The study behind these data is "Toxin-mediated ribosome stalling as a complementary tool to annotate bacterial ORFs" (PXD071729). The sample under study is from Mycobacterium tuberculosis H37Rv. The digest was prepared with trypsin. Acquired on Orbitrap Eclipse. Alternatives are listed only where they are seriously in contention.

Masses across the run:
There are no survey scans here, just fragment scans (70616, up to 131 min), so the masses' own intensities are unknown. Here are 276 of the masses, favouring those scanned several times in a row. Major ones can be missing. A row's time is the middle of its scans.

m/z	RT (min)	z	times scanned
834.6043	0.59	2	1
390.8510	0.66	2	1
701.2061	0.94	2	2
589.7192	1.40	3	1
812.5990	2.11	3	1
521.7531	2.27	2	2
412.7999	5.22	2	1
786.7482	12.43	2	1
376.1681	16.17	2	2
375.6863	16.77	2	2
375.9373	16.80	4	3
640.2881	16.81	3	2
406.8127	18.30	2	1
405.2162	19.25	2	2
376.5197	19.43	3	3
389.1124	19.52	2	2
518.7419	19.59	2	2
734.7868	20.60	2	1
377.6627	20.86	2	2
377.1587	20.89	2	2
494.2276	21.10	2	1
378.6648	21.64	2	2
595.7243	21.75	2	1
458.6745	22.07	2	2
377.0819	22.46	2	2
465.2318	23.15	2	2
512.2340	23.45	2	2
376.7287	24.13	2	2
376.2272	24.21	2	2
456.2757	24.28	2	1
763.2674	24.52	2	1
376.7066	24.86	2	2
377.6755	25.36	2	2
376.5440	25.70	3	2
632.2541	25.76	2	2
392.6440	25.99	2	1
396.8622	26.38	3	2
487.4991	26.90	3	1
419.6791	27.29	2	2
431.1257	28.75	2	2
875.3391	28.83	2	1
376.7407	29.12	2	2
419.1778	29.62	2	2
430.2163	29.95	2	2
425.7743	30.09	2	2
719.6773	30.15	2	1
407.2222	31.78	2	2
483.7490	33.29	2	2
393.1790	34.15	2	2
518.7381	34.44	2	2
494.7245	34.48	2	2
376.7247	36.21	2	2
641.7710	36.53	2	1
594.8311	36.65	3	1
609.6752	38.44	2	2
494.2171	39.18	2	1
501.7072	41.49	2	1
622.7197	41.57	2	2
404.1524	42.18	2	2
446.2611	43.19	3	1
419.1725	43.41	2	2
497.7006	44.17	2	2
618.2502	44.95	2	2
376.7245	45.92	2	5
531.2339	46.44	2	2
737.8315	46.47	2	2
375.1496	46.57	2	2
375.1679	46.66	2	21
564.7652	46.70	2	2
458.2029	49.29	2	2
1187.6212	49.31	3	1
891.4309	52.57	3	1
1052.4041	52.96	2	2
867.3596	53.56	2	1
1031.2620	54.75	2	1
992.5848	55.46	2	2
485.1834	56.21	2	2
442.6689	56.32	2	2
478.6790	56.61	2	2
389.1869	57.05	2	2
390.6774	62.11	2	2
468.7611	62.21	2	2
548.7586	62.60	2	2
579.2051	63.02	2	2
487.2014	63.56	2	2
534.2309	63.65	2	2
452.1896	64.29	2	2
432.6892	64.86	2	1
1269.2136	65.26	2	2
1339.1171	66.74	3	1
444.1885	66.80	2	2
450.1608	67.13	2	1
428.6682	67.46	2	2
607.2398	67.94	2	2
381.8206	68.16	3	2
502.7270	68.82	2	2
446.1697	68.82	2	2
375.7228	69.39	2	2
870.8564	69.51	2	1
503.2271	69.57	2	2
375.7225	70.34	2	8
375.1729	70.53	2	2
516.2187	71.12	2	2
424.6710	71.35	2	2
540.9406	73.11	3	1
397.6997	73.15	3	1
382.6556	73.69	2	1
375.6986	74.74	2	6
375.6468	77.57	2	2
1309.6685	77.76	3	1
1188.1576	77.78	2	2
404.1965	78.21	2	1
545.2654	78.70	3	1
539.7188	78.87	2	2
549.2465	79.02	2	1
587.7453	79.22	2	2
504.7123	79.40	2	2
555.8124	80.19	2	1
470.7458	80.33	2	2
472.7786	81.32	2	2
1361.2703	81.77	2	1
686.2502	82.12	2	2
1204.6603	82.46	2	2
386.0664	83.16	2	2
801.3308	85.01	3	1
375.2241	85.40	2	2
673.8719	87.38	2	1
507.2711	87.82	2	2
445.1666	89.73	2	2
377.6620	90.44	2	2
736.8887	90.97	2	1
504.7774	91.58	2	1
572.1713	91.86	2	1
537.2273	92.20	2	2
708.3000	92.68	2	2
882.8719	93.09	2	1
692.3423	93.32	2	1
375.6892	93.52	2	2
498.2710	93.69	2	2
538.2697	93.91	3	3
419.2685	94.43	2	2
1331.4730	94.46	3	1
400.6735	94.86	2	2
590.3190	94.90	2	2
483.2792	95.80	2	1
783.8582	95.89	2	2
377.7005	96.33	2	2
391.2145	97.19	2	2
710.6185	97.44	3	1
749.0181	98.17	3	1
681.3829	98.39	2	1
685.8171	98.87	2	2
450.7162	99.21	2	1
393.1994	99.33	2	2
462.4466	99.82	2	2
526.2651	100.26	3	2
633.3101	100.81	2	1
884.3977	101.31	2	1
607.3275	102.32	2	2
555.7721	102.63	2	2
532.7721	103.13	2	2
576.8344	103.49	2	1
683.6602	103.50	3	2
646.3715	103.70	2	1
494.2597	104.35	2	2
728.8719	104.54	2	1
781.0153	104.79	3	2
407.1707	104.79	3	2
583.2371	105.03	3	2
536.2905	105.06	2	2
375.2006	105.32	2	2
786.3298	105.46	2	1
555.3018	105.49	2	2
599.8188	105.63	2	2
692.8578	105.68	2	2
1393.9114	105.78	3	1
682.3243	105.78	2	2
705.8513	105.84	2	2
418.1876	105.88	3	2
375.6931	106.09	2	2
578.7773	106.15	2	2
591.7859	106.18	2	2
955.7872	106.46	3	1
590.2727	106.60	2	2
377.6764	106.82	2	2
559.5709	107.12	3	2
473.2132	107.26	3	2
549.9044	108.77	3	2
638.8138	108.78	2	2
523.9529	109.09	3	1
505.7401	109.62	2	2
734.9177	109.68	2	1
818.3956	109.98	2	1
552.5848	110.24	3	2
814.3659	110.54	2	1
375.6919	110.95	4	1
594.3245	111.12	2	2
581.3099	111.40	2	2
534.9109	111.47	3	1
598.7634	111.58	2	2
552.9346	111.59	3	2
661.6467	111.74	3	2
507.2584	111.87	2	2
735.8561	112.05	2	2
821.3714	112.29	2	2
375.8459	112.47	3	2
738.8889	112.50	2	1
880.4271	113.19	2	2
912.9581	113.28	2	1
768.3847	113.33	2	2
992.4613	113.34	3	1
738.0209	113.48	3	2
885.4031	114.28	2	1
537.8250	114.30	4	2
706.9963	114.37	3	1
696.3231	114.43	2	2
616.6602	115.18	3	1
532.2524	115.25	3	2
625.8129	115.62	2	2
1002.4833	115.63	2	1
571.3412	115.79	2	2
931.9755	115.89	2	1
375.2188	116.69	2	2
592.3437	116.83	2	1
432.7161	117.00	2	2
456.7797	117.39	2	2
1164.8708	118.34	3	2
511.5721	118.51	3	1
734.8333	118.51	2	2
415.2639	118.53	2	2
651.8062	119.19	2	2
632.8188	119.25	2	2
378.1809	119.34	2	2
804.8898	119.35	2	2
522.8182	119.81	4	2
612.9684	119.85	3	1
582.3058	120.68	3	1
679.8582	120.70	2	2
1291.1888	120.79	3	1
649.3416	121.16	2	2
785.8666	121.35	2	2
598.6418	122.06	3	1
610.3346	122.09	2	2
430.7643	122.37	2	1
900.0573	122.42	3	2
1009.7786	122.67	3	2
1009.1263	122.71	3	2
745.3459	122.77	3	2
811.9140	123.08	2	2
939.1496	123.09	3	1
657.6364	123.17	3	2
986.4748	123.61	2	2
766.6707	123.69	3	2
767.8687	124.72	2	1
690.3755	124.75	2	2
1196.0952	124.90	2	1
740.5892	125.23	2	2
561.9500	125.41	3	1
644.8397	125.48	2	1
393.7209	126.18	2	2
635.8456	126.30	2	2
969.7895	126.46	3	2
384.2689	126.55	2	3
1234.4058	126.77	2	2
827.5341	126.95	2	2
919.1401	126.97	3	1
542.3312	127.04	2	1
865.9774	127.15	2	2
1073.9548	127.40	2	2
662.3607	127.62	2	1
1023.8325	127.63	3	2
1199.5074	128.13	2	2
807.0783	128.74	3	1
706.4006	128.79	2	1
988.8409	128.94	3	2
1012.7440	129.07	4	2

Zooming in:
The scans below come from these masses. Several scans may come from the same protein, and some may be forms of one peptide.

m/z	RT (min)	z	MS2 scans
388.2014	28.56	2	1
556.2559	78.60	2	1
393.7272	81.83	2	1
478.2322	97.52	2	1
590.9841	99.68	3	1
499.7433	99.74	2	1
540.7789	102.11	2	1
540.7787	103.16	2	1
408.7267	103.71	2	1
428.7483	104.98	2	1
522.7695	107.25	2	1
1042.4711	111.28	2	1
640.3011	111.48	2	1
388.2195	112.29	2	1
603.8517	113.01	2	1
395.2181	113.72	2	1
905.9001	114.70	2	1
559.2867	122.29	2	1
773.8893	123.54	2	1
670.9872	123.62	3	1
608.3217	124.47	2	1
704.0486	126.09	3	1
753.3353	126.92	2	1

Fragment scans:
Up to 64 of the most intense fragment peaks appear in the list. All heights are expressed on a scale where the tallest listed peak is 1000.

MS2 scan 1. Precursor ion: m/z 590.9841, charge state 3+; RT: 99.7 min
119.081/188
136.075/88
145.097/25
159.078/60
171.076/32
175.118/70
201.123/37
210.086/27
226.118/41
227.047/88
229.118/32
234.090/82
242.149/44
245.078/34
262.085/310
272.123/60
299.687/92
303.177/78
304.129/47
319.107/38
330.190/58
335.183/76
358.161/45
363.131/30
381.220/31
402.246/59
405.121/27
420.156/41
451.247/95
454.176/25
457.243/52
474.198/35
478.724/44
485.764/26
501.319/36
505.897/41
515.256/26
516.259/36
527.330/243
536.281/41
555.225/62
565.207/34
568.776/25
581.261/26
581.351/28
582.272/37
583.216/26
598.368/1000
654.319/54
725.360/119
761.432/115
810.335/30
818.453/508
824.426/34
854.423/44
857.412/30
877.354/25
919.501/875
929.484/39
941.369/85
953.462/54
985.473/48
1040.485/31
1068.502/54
Fragment ions: none
Top hit: none found
Some peaks fit a peptide that may have been co-isolated: TC[Carbamidomethyl]TGYPVVQR/2 at m/z 590.79, with y1 175.12, b2 262.09, y2 303.18, b3 363.13, y3 402.25, b4 420.16, b5 583.22, y5 598.37, y6 761.43, y7 818.45, y8 919.50

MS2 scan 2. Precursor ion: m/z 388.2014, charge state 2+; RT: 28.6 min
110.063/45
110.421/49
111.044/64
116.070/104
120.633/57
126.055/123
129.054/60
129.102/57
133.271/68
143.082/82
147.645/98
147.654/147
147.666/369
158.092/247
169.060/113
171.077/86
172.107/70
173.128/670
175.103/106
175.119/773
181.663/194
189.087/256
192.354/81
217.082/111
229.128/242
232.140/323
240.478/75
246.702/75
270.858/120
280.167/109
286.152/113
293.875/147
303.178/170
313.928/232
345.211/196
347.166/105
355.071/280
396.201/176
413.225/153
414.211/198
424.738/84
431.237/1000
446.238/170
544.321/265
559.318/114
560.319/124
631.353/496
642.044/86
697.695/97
Fragment ions:
  175.12 y1
  232.14 y2
  347.17 y3
  446.24 y4
  559.32 y5
  280.17 y5++
  217.08 b2
  158.09 y1-NH3
  189.09 a2
Top hit: SELVDGR
Probability: 0.98
From: Bifunctional oligoribonuclease and PAP phosphatase NrnA (nrnA, P71615)

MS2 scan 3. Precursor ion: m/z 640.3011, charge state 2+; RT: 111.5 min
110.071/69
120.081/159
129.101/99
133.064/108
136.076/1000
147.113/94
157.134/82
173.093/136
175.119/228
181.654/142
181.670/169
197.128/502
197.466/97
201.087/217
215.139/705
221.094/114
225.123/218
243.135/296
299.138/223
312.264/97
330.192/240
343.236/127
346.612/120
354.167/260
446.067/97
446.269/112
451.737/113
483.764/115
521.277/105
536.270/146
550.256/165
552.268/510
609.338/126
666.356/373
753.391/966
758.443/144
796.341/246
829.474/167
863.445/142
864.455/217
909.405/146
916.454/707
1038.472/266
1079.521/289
Fragment ions:
  175.12 y1
  446.27 y4
  609.34 y5
  666.36 y6
  753.39 y7
  916.45 y8
  1079.52 y9
  201.09 b2
  173.09 a2
  136.08 Y immonium
Top hit: EAYYSGYGLTR
Probability: 0.99
From: Possible hydrolase (atsF, Q6MX15)

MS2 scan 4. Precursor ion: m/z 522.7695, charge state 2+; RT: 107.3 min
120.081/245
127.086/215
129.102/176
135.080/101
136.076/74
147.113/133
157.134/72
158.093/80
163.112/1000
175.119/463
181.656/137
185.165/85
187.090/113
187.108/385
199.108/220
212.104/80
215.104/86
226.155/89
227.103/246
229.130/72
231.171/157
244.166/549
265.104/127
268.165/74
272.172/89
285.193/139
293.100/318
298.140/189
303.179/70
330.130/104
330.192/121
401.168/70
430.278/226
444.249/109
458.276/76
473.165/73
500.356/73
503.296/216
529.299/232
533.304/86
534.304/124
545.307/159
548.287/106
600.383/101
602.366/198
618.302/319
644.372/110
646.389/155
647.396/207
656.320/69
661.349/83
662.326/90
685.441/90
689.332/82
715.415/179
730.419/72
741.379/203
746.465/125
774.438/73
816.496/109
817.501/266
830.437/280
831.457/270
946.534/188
Fragment ions:
  175.12 y1
  430.28 y4
  545.31 y5
  644.37 y6
  715.42 y7
  830.44 y8
  215.10 b2
  330.13 b3
  401.17 b4
  158.09 y1-NH3
  187.11 a2
Top hit: DVDAVDAALR
Probability: 0.99
From: 8-amino-7-oxononanoate synthase 1 (bioF1, P9WQ87)
Probable co-eluting peptide: PEAVIVSTAR/2 at m/z 521.80, with b2 227.10, b3 298.14, y5 533.30, y6 646.39, y8 816.50

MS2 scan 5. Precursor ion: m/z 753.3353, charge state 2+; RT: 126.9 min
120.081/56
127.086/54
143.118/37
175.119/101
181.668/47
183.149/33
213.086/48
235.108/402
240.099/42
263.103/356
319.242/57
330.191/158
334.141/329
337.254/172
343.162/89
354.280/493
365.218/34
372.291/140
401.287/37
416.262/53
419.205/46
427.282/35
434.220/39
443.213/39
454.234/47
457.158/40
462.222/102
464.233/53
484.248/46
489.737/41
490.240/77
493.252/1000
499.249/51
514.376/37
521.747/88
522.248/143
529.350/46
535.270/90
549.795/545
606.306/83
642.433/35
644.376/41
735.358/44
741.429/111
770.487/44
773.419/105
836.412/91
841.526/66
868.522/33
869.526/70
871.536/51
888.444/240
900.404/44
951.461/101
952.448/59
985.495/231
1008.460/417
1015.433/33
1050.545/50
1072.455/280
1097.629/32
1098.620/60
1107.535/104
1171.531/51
Fragment ions:
  175.12 y1
  434.22 y3
  535.27 y4
  606.31 y5
  900.40 y7
  1015.43 y8
  1072.46 y9
  1171.53 y10
  263.10 b2
  334.14 b3
  735.36 y6-H2O
  836.41 y7-CH4SO
  1008.46 y9-CH4SO
  1107.54 y10-CH4SO
  235.11 a2
  343.16 internal AVGD
  120.08 F immonium
Top hit: DFAVGDM[Oxidation]FATQMR picked at isotope +1
Probability: 0.99
From: Possible glyoxalase II (Hydroxyacylglutathione hydrolase) (GLX II) (Rv0634c, I6Y4A5)

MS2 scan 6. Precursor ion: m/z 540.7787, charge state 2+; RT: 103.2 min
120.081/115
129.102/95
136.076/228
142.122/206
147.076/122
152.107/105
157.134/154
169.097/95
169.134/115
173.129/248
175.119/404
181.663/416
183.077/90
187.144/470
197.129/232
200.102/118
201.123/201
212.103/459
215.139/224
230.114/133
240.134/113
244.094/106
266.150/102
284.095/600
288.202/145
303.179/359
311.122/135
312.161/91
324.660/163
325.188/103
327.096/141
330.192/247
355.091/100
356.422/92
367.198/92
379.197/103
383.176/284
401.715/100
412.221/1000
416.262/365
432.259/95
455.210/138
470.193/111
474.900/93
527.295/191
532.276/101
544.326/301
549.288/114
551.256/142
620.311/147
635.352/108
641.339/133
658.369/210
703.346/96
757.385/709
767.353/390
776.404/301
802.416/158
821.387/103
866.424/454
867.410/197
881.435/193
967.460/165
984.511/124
Fragment ions:
  147.08 y2
  412.22 y5
  549.29 y6
  620.31 y7
  767.35 y8
  866.42 y9
  967.46 y10
  215.14 b2
  532.28 b5
  200.10 y3-H2O
  802.42 y9-CH4SO
  197.13 b2-H2O
  187.14 a2
  240.13 internal PAA
  266.15 internal PPA
  455.21 internal VM[Oxidation]AH
Top hit: LTVM[Oxidation]AHPPAAG
Probability: 0.99
From: Transporter PPE51 (PPE51, P9WHY3)

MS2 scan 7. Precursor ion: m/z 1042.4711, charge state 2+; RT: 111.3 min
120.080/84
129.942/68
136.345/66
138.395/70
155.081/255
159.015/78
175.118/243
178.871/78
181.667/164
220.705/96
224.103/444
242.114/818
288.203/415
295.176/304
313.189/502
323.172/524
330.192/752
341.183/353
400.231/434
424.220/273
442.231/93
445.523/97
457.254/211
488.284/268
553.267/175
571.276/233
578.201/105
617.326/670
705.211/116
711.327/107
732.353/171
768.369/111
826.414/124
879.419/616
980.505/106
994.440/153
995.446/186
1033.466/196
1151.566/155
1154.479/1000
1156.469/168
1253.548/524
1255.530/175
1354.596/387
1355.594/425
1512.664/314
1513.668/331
Fragment ions: none
Top hit: no peptide assigned

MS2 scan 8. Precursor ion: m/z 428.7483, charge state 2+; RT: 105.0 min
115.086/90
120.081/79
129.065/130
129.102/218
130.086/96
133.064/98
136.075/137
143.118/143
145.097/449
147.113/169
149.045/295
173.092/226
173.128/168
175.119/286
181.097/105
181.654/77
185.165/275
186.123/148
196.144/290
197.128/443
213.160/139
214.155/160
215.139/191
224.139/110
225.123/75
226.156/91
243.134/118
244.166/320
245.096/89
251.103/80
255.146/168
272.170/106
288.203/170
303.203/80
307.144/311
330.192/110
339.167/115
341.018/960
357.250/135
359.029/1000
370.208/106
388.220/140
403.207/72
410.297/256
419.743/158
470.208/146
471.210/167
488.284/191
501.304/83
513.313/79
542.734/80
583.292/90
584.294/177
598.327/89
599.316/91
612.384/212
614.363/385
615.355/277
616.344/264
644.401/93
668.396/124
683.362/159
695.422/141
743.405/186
Fragment ions:
  147.11 y1
  244.17 y2
  388.22 y4
  501.30 y5
  129.10 y1-H2O
  130.09 y1-NH3
  226.16 y2-H2O
  370.21 y4-H2O
  224.14 b2-H2O
  225.12 b2-NH3
  339.17 b3-NH3
  214.16 a2
  419.74 precursor-H2O++
Top hit: QINLGSPK
Probability: 0.90
From: DNA polymerase I (polA, P9WNU5)

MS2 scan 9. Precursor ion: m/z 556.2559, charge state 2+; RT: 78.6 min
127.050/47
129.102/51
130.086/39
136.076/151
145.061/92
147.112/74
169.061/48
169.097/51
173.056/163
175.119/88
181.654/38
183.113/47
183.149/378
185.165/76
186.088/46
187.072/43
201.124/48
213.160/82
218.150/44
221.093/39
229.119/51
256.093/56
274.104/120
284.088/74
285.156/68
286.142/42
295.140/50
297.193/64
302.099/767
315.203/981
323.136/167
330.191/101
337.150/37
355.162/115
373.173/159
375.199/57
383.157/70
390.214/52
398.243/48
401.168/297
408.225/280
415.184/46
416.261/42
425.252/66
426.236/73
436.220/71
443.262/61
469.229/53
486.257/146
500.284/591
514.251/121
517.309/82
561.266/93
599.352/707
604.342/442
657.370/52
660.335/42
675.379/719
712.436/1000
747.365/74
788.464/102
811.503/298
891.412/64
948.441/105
Fragment ions:
  175.12 y1
  375.20 y3
  561.27 y5
  660.34 y6
  747.37 y7
  891.41 y9
  948.44 y10
  221.09 b2
  136.08 Y immonium
Top hit: YGGSSVADAER
Probability: 0.90
From: Aspartokinase (ask, P9WPX3)

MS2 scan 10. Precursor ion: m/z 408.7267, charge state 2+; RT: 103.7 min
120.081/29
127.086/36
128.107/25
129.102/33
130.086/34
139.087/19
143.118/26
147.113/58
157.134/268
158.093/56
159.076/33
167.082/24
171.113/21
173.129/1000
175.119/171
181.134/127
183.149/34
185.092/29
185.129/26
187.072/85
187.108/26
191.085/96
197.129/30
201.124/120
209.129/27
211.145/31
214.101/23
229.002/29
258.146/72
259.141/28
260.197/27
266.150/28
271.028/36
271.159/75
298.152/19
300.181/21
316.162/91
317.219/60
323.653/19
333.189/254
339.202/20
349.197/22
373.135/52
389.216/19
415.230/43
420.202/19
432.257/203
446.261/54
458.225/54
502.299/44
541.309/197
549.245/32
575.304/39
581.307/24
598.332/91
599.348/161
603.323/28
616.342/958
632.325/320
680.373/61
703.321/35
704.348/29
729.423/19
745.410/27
Fragment ions:
  147.11 y1
  260.20 y2
  317.22 y3
  446.26 y4
  575.30 y5
  632.33 y6
  745.41 y7
  185.13 b2
  129.10 y1-H2O
  130.09 y1-NH3
  157.13 a2
Top hit: ALGEEGIK
Probability: 0.99
From: RNA helicase (rhlE, O05855)

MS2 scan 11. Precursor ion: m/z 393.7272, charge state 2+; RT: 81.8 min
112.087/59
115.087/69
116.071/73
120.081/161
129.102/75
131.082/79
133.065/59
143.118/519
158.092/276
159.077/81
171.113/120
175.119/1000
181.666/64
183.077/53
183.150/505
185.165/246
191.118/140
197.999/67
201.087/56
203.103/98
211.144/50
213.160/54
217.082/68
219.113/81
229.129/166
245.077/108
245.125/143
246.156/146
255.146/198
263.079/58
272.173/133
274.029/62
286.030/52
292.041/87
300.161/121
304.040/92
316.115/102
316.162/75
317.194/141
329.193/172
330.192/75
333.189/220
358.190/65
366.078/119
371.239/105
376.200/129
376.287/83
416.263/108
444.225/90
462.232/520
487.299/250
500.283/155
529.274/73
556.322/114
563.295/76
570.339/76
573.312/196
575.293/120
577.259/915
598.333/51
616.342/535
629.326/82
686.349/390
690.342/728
Fragment ions:
  175.12 y1
  246.16 y2
  317.19 y3
  416.26 y4
  487.30 y5
  616.34 y6
  171.11 b2
  158.09 y1-NH3
  229.13 y2-NH3
  598.33 y6-H2O
  143.12 a2
  112.09 R-NH3 immonium
Top hit: AVEAVAAR
Probability: 0.99
From: UPF0045 protein Rv1898 (Rv1898, P9WFQ1)
Probable co-eluting peptide: VGEEVPR/2 at m/z 393.21, with y2 272.17, y3 371.24, y4 500.28, y5 629.33, y6 686.35

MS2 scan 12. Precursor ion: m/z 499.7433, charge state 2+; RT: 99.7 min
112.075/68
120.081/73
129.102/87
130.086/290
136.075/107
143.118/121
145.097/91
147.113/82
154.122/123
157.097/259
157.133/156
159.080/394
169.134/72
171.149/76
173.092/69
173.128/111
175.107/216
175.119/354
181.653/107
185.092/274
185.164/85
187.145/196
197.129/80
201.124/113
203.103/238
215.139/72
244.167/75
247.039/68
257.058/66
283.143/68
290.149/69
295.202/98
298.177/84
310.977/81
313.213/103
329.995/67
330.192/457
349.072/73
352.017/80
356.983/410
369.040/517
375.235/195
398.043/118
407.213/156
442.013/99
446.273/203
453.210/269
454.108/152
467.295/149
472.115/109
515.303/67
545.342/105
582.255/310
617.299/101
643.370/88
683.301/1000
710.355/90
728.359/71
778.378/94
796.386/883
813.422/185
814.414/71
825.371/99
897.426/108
Fragment ions:
  175.12 y1
  290.15 y2
  453.21 y3
  582.26 y4
  683.30 y5
  796.39 y6
  897.43 y7
  203.10 b2
  778.38 y6-H2O
  185.09 b2-H2O
  298.18 b3-H2O
  175.11 a2
  136.08 Y immonium
Top hit: TTLTEYDR
Probability: 0.99
From: Probable redox regulatory protein Rv0495c (Rv0495c, P9WKU5)

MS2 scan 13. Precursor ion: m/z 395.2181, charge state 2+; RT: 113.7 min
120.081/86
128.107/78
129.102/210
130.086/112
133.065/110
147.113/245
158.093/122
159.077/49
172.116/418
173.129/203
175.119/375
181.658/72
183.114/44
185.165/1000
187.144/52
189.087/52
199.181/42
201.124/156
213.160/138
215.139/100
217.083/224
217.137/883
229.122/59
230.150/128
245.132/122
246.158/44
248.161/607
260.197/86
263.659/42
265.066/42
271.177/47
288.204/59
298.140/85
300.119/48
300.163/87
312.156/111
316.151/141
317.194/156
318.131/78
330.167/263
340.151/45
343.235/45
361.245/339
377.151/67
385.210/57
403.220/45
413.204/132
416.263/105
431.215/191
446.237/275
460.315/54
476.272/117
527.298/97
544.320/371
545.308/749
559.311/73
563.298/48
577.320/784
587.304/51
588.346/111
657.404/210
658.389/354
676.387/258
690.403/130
Fragment ions:
  175.12 y1
  246.16 y2
  317.19 y3
  446.24 y4
  545.31 y5
  658.39 y6
  245.13 b2
  158.09 y1-NH3
  527.30 y5-H2O
  217.14 a2
Top hit: MLVEAAR
Probability: 0.99
From: Doxorubicin resistance ATP-binding protein DrrA (drrA, P9WQL9)
Probable co-eluting peptide: LVTDLTK/2 at m/z 395.24, with y1 147.11, b2 213.16, y2 248.16, y3 361.25, y4 476.27, y5 577.32, y6 676.39

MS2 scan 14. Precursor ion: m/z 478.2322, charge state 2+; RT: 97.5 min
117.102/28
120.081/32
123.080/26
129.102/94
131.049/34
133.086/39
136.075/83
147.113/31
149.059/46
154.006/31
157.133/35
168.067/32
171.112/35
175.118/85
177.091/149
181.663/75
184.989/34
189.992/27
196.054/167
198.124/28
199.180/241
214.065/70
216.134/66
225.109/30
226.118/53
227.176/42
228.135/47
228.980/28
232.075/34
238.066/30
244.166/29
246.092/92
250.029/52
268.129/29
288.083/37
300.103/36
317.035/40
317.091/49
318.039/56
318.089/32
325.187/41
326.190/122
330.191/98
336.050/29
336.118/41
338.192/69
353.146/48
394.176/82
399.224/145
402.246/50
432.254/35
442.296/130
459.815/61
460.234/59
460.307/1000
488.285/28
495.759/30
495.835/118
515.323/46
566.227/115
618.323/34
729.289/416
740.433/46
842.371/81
Fragment ions:
  147.11 y1
  394.18 y3
  566.23 y5
  729.29 y6
  842.37 y7
  227.18 b2
  129.10 y1-H2O
  216.13 y2-H2O
  199.18 a2
  336.12 internal YGD
  136.08 Y immonium
Top hit: IIYGDC[Carbamidomethyl]SK
Probability: 0.99
From: Possible GDP-mannose 4,6-dehydratase Gca (GDP-D-mannose dehydratase) (gca, O53634)

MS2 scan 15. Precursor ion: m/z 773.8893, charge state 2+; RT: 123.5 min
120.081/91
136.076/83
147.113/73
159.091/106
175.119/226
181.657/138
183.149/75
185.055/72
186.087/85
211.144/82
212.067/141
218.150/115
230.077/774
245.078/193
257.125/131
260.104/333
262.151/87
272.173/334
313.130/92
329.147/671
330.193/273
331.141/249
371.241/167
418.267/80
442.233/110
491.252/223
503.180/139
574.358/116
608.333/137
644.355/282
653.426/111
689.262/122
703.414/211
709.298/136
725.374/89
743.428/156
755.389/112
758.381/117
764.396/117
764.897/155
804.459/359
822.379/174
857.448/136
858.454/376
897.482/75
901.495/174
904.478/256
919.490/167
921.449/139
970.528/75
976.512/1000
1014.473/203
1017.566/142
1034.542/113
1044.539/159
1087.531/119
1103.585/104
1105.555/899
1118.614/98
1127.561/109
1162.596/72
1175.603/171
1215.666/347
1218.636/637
Fragment ions:
  175.12 y1
  262.15 y2
  703.41 y7
  804.46 y8
  919.49 y9
  976.51 y10
  1105.56 y11
  1218.64 y12
  230.08 b2
  329.15 b3
  442.23 b4
  1087.53 y11-H2O
  212.07 b2-H2O
  764.90 precursor-H2O++
Top hit: DNVLEGDTGASLLSR
Probability: 0.99
From: Possible hydrolase (atsF, Q6MX15)

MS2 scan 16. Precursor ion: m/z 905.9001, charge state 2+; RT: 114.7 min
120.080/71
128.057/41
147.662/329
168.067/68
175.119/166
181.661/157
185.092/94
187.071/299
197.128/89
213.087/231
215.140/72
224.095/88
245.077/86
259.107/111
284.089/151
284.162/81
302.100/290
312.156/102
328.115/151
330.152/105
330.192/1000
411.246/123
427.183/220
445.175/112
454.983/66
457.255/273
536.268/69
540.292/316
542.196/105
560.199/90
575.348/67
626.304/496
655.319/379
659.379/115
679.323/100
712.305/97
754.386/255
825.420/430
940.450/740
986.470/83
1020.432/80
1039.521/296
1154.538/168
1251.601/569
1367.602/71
Fragment ions:
  175.12 y1
  411.25 y3
  540.29 y4
  655.32 y5
  754.39 y6
  825.42 y7
  940.45 y8
  1039.52 y9
  1154.54 y10
  1251.60 y11
  626.30 y11++
  259.11 b2
  445.18 b4
  560.20 b5
  542.20 b5-H2O
  185.09 internal DP-CO
  187.07 internal GE
  213.09 internal DP
  245.08 internal ED
  284.09 internal GED-H2O
  302.10 internal GED
  312.16 internal PDV
  328.12 internal DPD
  427.18 internal DPDV
  120.08 F immonium
Top hit: [Gln->pyro-Glu]-QFGEDPDVDAVDEHVR
Probability: 0.99
From: Phospholipid/glycerol acyltransferase domain-containing protein (Rv1428c, O06830)

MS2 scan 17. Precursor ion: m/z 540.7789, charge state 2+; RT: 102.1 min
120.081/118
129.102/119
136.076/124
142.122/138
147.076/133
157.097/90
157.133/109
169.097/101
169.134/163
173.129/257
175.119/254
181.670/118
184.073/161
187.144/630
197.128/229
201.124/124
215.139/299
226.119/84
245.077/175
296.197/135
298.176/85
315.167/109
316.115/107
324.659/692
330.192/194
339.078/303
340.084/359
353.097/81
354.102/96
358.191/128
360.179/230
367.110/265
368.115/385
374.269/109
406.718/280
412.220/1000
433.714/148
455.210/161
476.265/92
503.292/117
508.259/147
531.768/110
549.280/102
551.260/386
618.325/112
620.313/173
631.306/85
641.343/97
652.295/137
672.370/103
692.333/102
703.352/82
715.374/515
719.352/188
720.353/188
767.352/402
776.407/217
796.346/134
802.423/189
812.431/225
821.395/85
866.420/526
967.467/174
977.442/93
The same precursor as scan 6. The peaks in common include that scan's b2, y2, y5, y6, y7, y8, y9 and y10.
Fragment ions:
  147.08 y2
  315.17 y4
  412.22 y5
  549.28 y6
  620.31 y7
  767.35 y8
  866.42 y9
  433.71 y9++
  967.47 y10
  215.14 b2
  703.35 y8-CH4SO
  802.42 y9-CH4SO
  197.13 b2-H2O
  296.20 b3-H2O
  187.14 a2
  455.21 internal VM[Oxidation]AH
Top hit: LTVM[Oxidation]AHPPAAG
Probability: 0.99
From: Transporter PPE51 (PPE51, P9WHY3)

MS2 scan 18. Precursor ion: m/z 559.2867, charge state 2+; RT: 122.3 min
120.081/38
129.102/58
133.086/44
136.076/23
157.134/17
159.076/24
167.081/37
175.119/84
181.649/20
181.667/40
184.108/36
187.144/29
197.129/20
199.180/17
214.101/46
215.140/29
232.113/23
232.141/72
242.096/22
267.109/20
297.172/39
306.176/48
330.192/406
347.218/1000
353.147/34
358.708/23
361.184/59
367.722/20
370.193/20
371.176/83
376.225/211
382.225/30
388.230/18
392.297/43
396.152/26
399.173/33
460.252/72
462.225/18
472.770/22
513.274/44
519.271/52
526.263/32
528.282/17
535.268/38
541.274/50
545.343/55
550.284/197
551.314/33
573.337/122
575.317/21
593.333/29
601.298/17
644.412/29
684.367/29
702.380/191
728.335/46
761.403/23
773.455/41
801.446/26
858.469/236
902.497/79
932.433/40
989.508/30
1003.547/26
Fragment ions:
  175.12 y1
  232.14 y2
  361.18 y3
  460.25 y4
  573.34 y5
  702.38 y6
  801.45 y7
  858.47 y8
  989.51 y9
  684.37 y6-H2O
  242.10 b2-H2O
  399.17 b4-NH3
  232.11 a2
  550.28 precursor-H2O++
Top hit: QMGVELVEGR
Probability: 0.99
From: Uncharacterized protein Rv2411c (Rv2411c, P9WLA9)

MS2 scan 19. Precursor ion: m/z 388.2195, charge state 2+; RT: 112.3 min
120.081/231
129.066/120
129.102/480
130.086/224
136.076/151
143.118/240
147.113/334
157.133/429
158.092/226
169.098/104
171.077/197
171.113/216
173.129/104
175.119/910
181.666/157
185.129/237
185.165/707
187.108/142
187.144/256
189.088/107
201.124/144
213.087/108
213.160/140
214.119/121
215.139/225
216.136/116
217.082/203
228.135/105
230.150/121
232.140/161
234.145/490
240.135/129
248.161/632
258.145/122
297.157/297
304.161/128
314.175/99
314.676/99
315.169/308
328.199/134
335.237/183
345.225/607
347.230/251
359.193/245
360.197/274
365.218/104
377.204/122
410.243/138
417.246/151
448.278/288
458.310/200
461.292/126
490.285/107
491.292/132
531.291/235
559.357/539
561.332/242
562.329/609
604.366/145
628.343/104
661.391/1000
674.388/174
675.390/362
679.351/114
Fragment ions:
  175.12 y1
  232.14 y2
  345.23 y3
  458.31 y4
  559.36 y5
  674.39 y6
  217.08 b2
  158.09 y1-NH3
  328.20 y3-NH3
  189.09 a2
Top hit: TDTILGR
Probability: 0.99
From: Mce-family protein Mce1C (mce1C, O07415)

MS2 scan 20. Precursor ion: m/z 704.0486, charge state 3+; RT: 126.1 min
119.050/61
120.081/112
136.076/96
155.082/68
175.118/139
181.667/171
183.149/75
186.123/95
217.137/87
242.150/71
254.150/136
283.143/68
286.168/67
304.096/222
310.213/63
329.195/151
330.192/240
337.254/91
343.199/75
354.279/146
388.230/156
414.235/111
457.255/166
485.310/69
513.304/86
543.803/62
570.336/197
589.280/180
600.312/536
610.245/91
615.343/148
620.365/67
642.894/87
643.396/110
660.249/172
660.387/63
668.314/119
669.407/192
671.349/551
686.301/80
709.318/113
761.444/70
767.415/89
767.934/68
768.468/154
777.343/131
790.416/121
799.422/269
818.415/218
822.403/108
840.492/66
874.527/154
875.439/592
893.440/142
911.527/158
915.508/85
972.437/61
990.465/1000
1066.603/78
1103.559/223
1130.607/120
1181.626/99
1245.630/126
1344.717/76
Fragment ions:
  175.12 y1
  329.20 y3
  457.26 y4
  570.34 y5
  669.41 y6
  768.47 y7
  915.51 y8
  1130.61 y11
  1245.63 y12
  1344.72 y13
  799.42 y16++
  242.15 b3
  343.20 b4
  513.30 b6
  1066.60 y11-CH4SO
  1181.63 y12-CH4SO
  790.42 y16-H2O++
  485.31 a6
  254.15 internal PGV
  283.14 internal QGP
Top hit: AAVTGLPGVVDGGTM[Oxidation]VVIQGPR
Probability: 0.99
From: S-methyl-5'-thioadenosine phosphorylase (mtnP, O06401)

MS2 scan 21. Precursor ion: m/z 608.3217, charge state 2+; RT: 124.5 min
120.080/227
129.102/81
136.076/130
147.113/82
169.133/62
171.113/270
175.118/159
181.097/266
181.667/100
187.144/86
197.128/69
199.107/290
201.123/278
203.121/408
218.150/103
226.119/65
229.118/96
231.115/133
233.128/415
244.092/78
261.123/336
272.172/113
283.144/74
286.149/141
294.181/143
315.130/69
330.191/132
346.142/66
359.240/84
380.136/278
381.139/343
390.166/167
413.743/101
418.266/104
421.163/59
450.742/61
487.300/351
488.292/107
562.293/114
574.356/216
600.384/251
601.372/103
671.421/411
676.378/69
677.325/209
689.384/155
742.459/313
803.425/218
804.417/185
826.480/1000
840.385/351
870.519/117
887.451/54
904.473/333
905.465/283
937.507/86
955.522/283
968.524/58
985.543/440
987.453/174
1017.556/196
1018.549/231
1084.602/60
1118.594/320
Fragment ions:
  175.12 y1
  359.24 y3
  601.37 y5
  826.48 y7
  413.74 y7++
  955.52 y8
  1118.59 y9
  261.12 b2
  390.17 b3
  937.51 y8-H2O
  840.39 b7-NH3
  233.13 a2
  136.08 Y immonium
Top hit: PYEPQIEALR
Probability: 0.99
From: RNA helicase (rhlE, O05855)

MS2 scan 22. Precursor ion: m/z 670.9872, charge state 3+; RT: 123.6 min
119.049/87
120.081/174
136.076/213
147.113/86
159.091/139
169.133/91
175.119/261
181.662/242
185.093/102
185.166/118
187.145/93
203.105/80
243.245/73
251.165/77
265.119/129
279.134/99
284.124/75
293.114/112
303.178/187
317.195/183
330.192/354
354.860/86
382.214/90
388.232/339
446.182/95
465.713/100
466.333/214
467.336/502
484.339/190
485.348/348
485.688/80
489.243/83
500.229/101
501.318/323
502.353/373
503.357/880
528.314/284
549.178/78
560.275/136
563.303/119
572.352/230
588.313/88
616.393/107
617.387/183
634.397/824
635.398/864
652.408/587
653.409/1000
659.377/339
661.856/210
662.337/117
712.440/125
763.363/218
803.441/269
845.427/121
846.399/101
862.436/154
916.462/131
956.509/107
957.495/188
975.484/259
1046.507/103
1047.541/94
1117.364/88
Fragment ions:
  175.12 y1
  317.20 y3
  388.23 y4
  501.32 y5
  251.17 y5++
  572.35 y6
  659.38 y7
  330.19 y7++
  803.44 y9
  975.48 y11
  1046.51 y12
  293.11 b2
  265.12 a2
  136.08 Y immonium
  159.09 W immonium
Top hit: YEGWNITTAGDGSSAIAAAR
Probability: 0.99
From: Probable transcriptional regulatory protein TcrX (tcrX, O69730)

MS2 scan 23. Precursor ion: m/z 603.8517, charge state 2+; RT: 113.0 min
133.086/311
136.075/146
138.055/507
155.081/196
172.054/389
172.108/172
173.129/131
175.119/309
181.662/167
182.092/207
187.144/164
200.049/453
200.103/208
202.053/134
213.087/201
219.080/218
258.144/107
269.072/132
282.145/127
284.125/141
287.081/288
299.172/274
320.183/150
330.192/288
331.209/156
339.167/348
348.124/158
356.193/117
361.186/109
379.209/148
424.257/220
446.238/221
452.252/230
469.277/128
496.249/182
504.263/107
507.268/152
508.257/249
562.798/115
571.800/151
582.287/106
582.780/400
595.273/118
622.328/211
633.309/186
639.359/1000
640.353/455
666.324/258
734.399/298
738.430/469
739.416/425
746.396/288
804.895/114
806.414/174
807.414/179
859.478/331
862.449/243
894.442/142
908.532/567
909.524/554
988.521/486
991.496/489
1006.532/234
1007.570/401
Fragment ions:
  175.12 y1
  331.21 y3
  639.36 y6
  320.18 y6++
  738.43 y7
  908.53 y9
  200.10 b2
  299.17 b3
  356.19 b4
  469.28 b5
  622.33 y6-NH3
  182.09 b2-H2O
  282.15 b3-NH3
  339.17 b4-NH3
  452.25 b5-NH3
  172.11 a2
Top hit: QAVGIVPPNGVR
Probability: 0.99
From: Uncharacterized protein Rv2411c (Rv2411c, P9WLA9)
Probable co-eluting peptide: AM[Oxidation]ELIEEVEK/2 at m/z 603.80, with b2 219.08, b3 348.12, y5 633.31, y6 746.40, y7 859.48, y8 988.52

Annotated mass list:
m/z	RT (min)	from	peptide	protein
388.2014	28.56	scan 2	SELVDGR	nrnA
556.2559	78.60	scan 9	YGGSSVADAER	ask
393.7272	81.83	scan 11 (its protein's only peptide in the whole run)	AVEAVAAR	Rv1898 (rests on one peptide)
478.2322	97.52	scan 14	IIYGDC[Carbamidomethyl]SK	gca
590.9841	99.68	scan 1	unknown	-
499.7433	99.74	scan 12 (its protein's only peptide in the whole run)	TTLTEYDR	Rv0495c (rests on one peptide)
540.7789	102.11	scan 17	LTVM[Oxidation]AHPPAAG	PPE51
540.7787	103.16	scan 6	LTVM[Oxidation]AHPPAAG	PPE51
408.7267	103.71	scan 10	ALGEEGIK	rhlE
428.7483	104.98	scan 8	QINLGSPK	polA
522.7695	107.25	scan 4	DVDAVDAALR	bioF1
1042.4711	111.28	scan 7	unknown	-
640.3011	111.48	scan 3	EAYYSGYGLTR	atsF
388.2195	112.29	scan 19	TDTILGR	mce1C
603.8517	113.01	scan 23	QAVGIVPPNGVR	Rv2411c
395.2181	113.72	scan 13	MLVEAAR	drrA
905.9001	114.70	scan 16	[Gln->pyro-Glu]-QFGEDPDVDAVDEHVR	Phospholipid/glycerol acyltransferase domain-containing protein (O06830)
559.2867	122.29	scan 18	QMGVELVEGR	Rv2411c
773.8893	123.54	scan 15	DNVLEGDTGASLLSR	atsF
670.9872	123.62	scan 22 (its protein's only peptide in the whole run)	YEGWNITTAGDGSSAIAAAR	tcrX (rests on one peptide)
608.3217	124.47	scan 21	PYEPQIEALR	rhlE
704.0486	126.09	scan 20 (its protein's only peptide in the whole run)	AAVTGLPGVVDGGTM[Oxidation]VVIQGPR	mtnP (rests on one peptide)
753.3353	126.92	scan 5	DFAVGDM[Oxidation]FATQMR picked at isotope +1	Possible glyoxalase II (Hydroxyacylglutathione hydrolase) (GLX II) (I6Y4A5)

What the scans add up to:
- Scans 3 and 15: 2 peptides of Possible hydrolase (atsF, Q6MX15). These scans cover residues 268-278 and 434-448 of its 603 residues.
- Scans 10 and 21: 2 peptides of RNA helicase (rhlE, O05855). These scans cover residues 24-31 and 137-146 of its 527 residues.
- Scans 18 and 23: 2 peptides of Uncharacterized protein Rv2411c (Rv2411c, P9WLA9). These scans cover residues 155-166 and 266-275 of its 551 residues.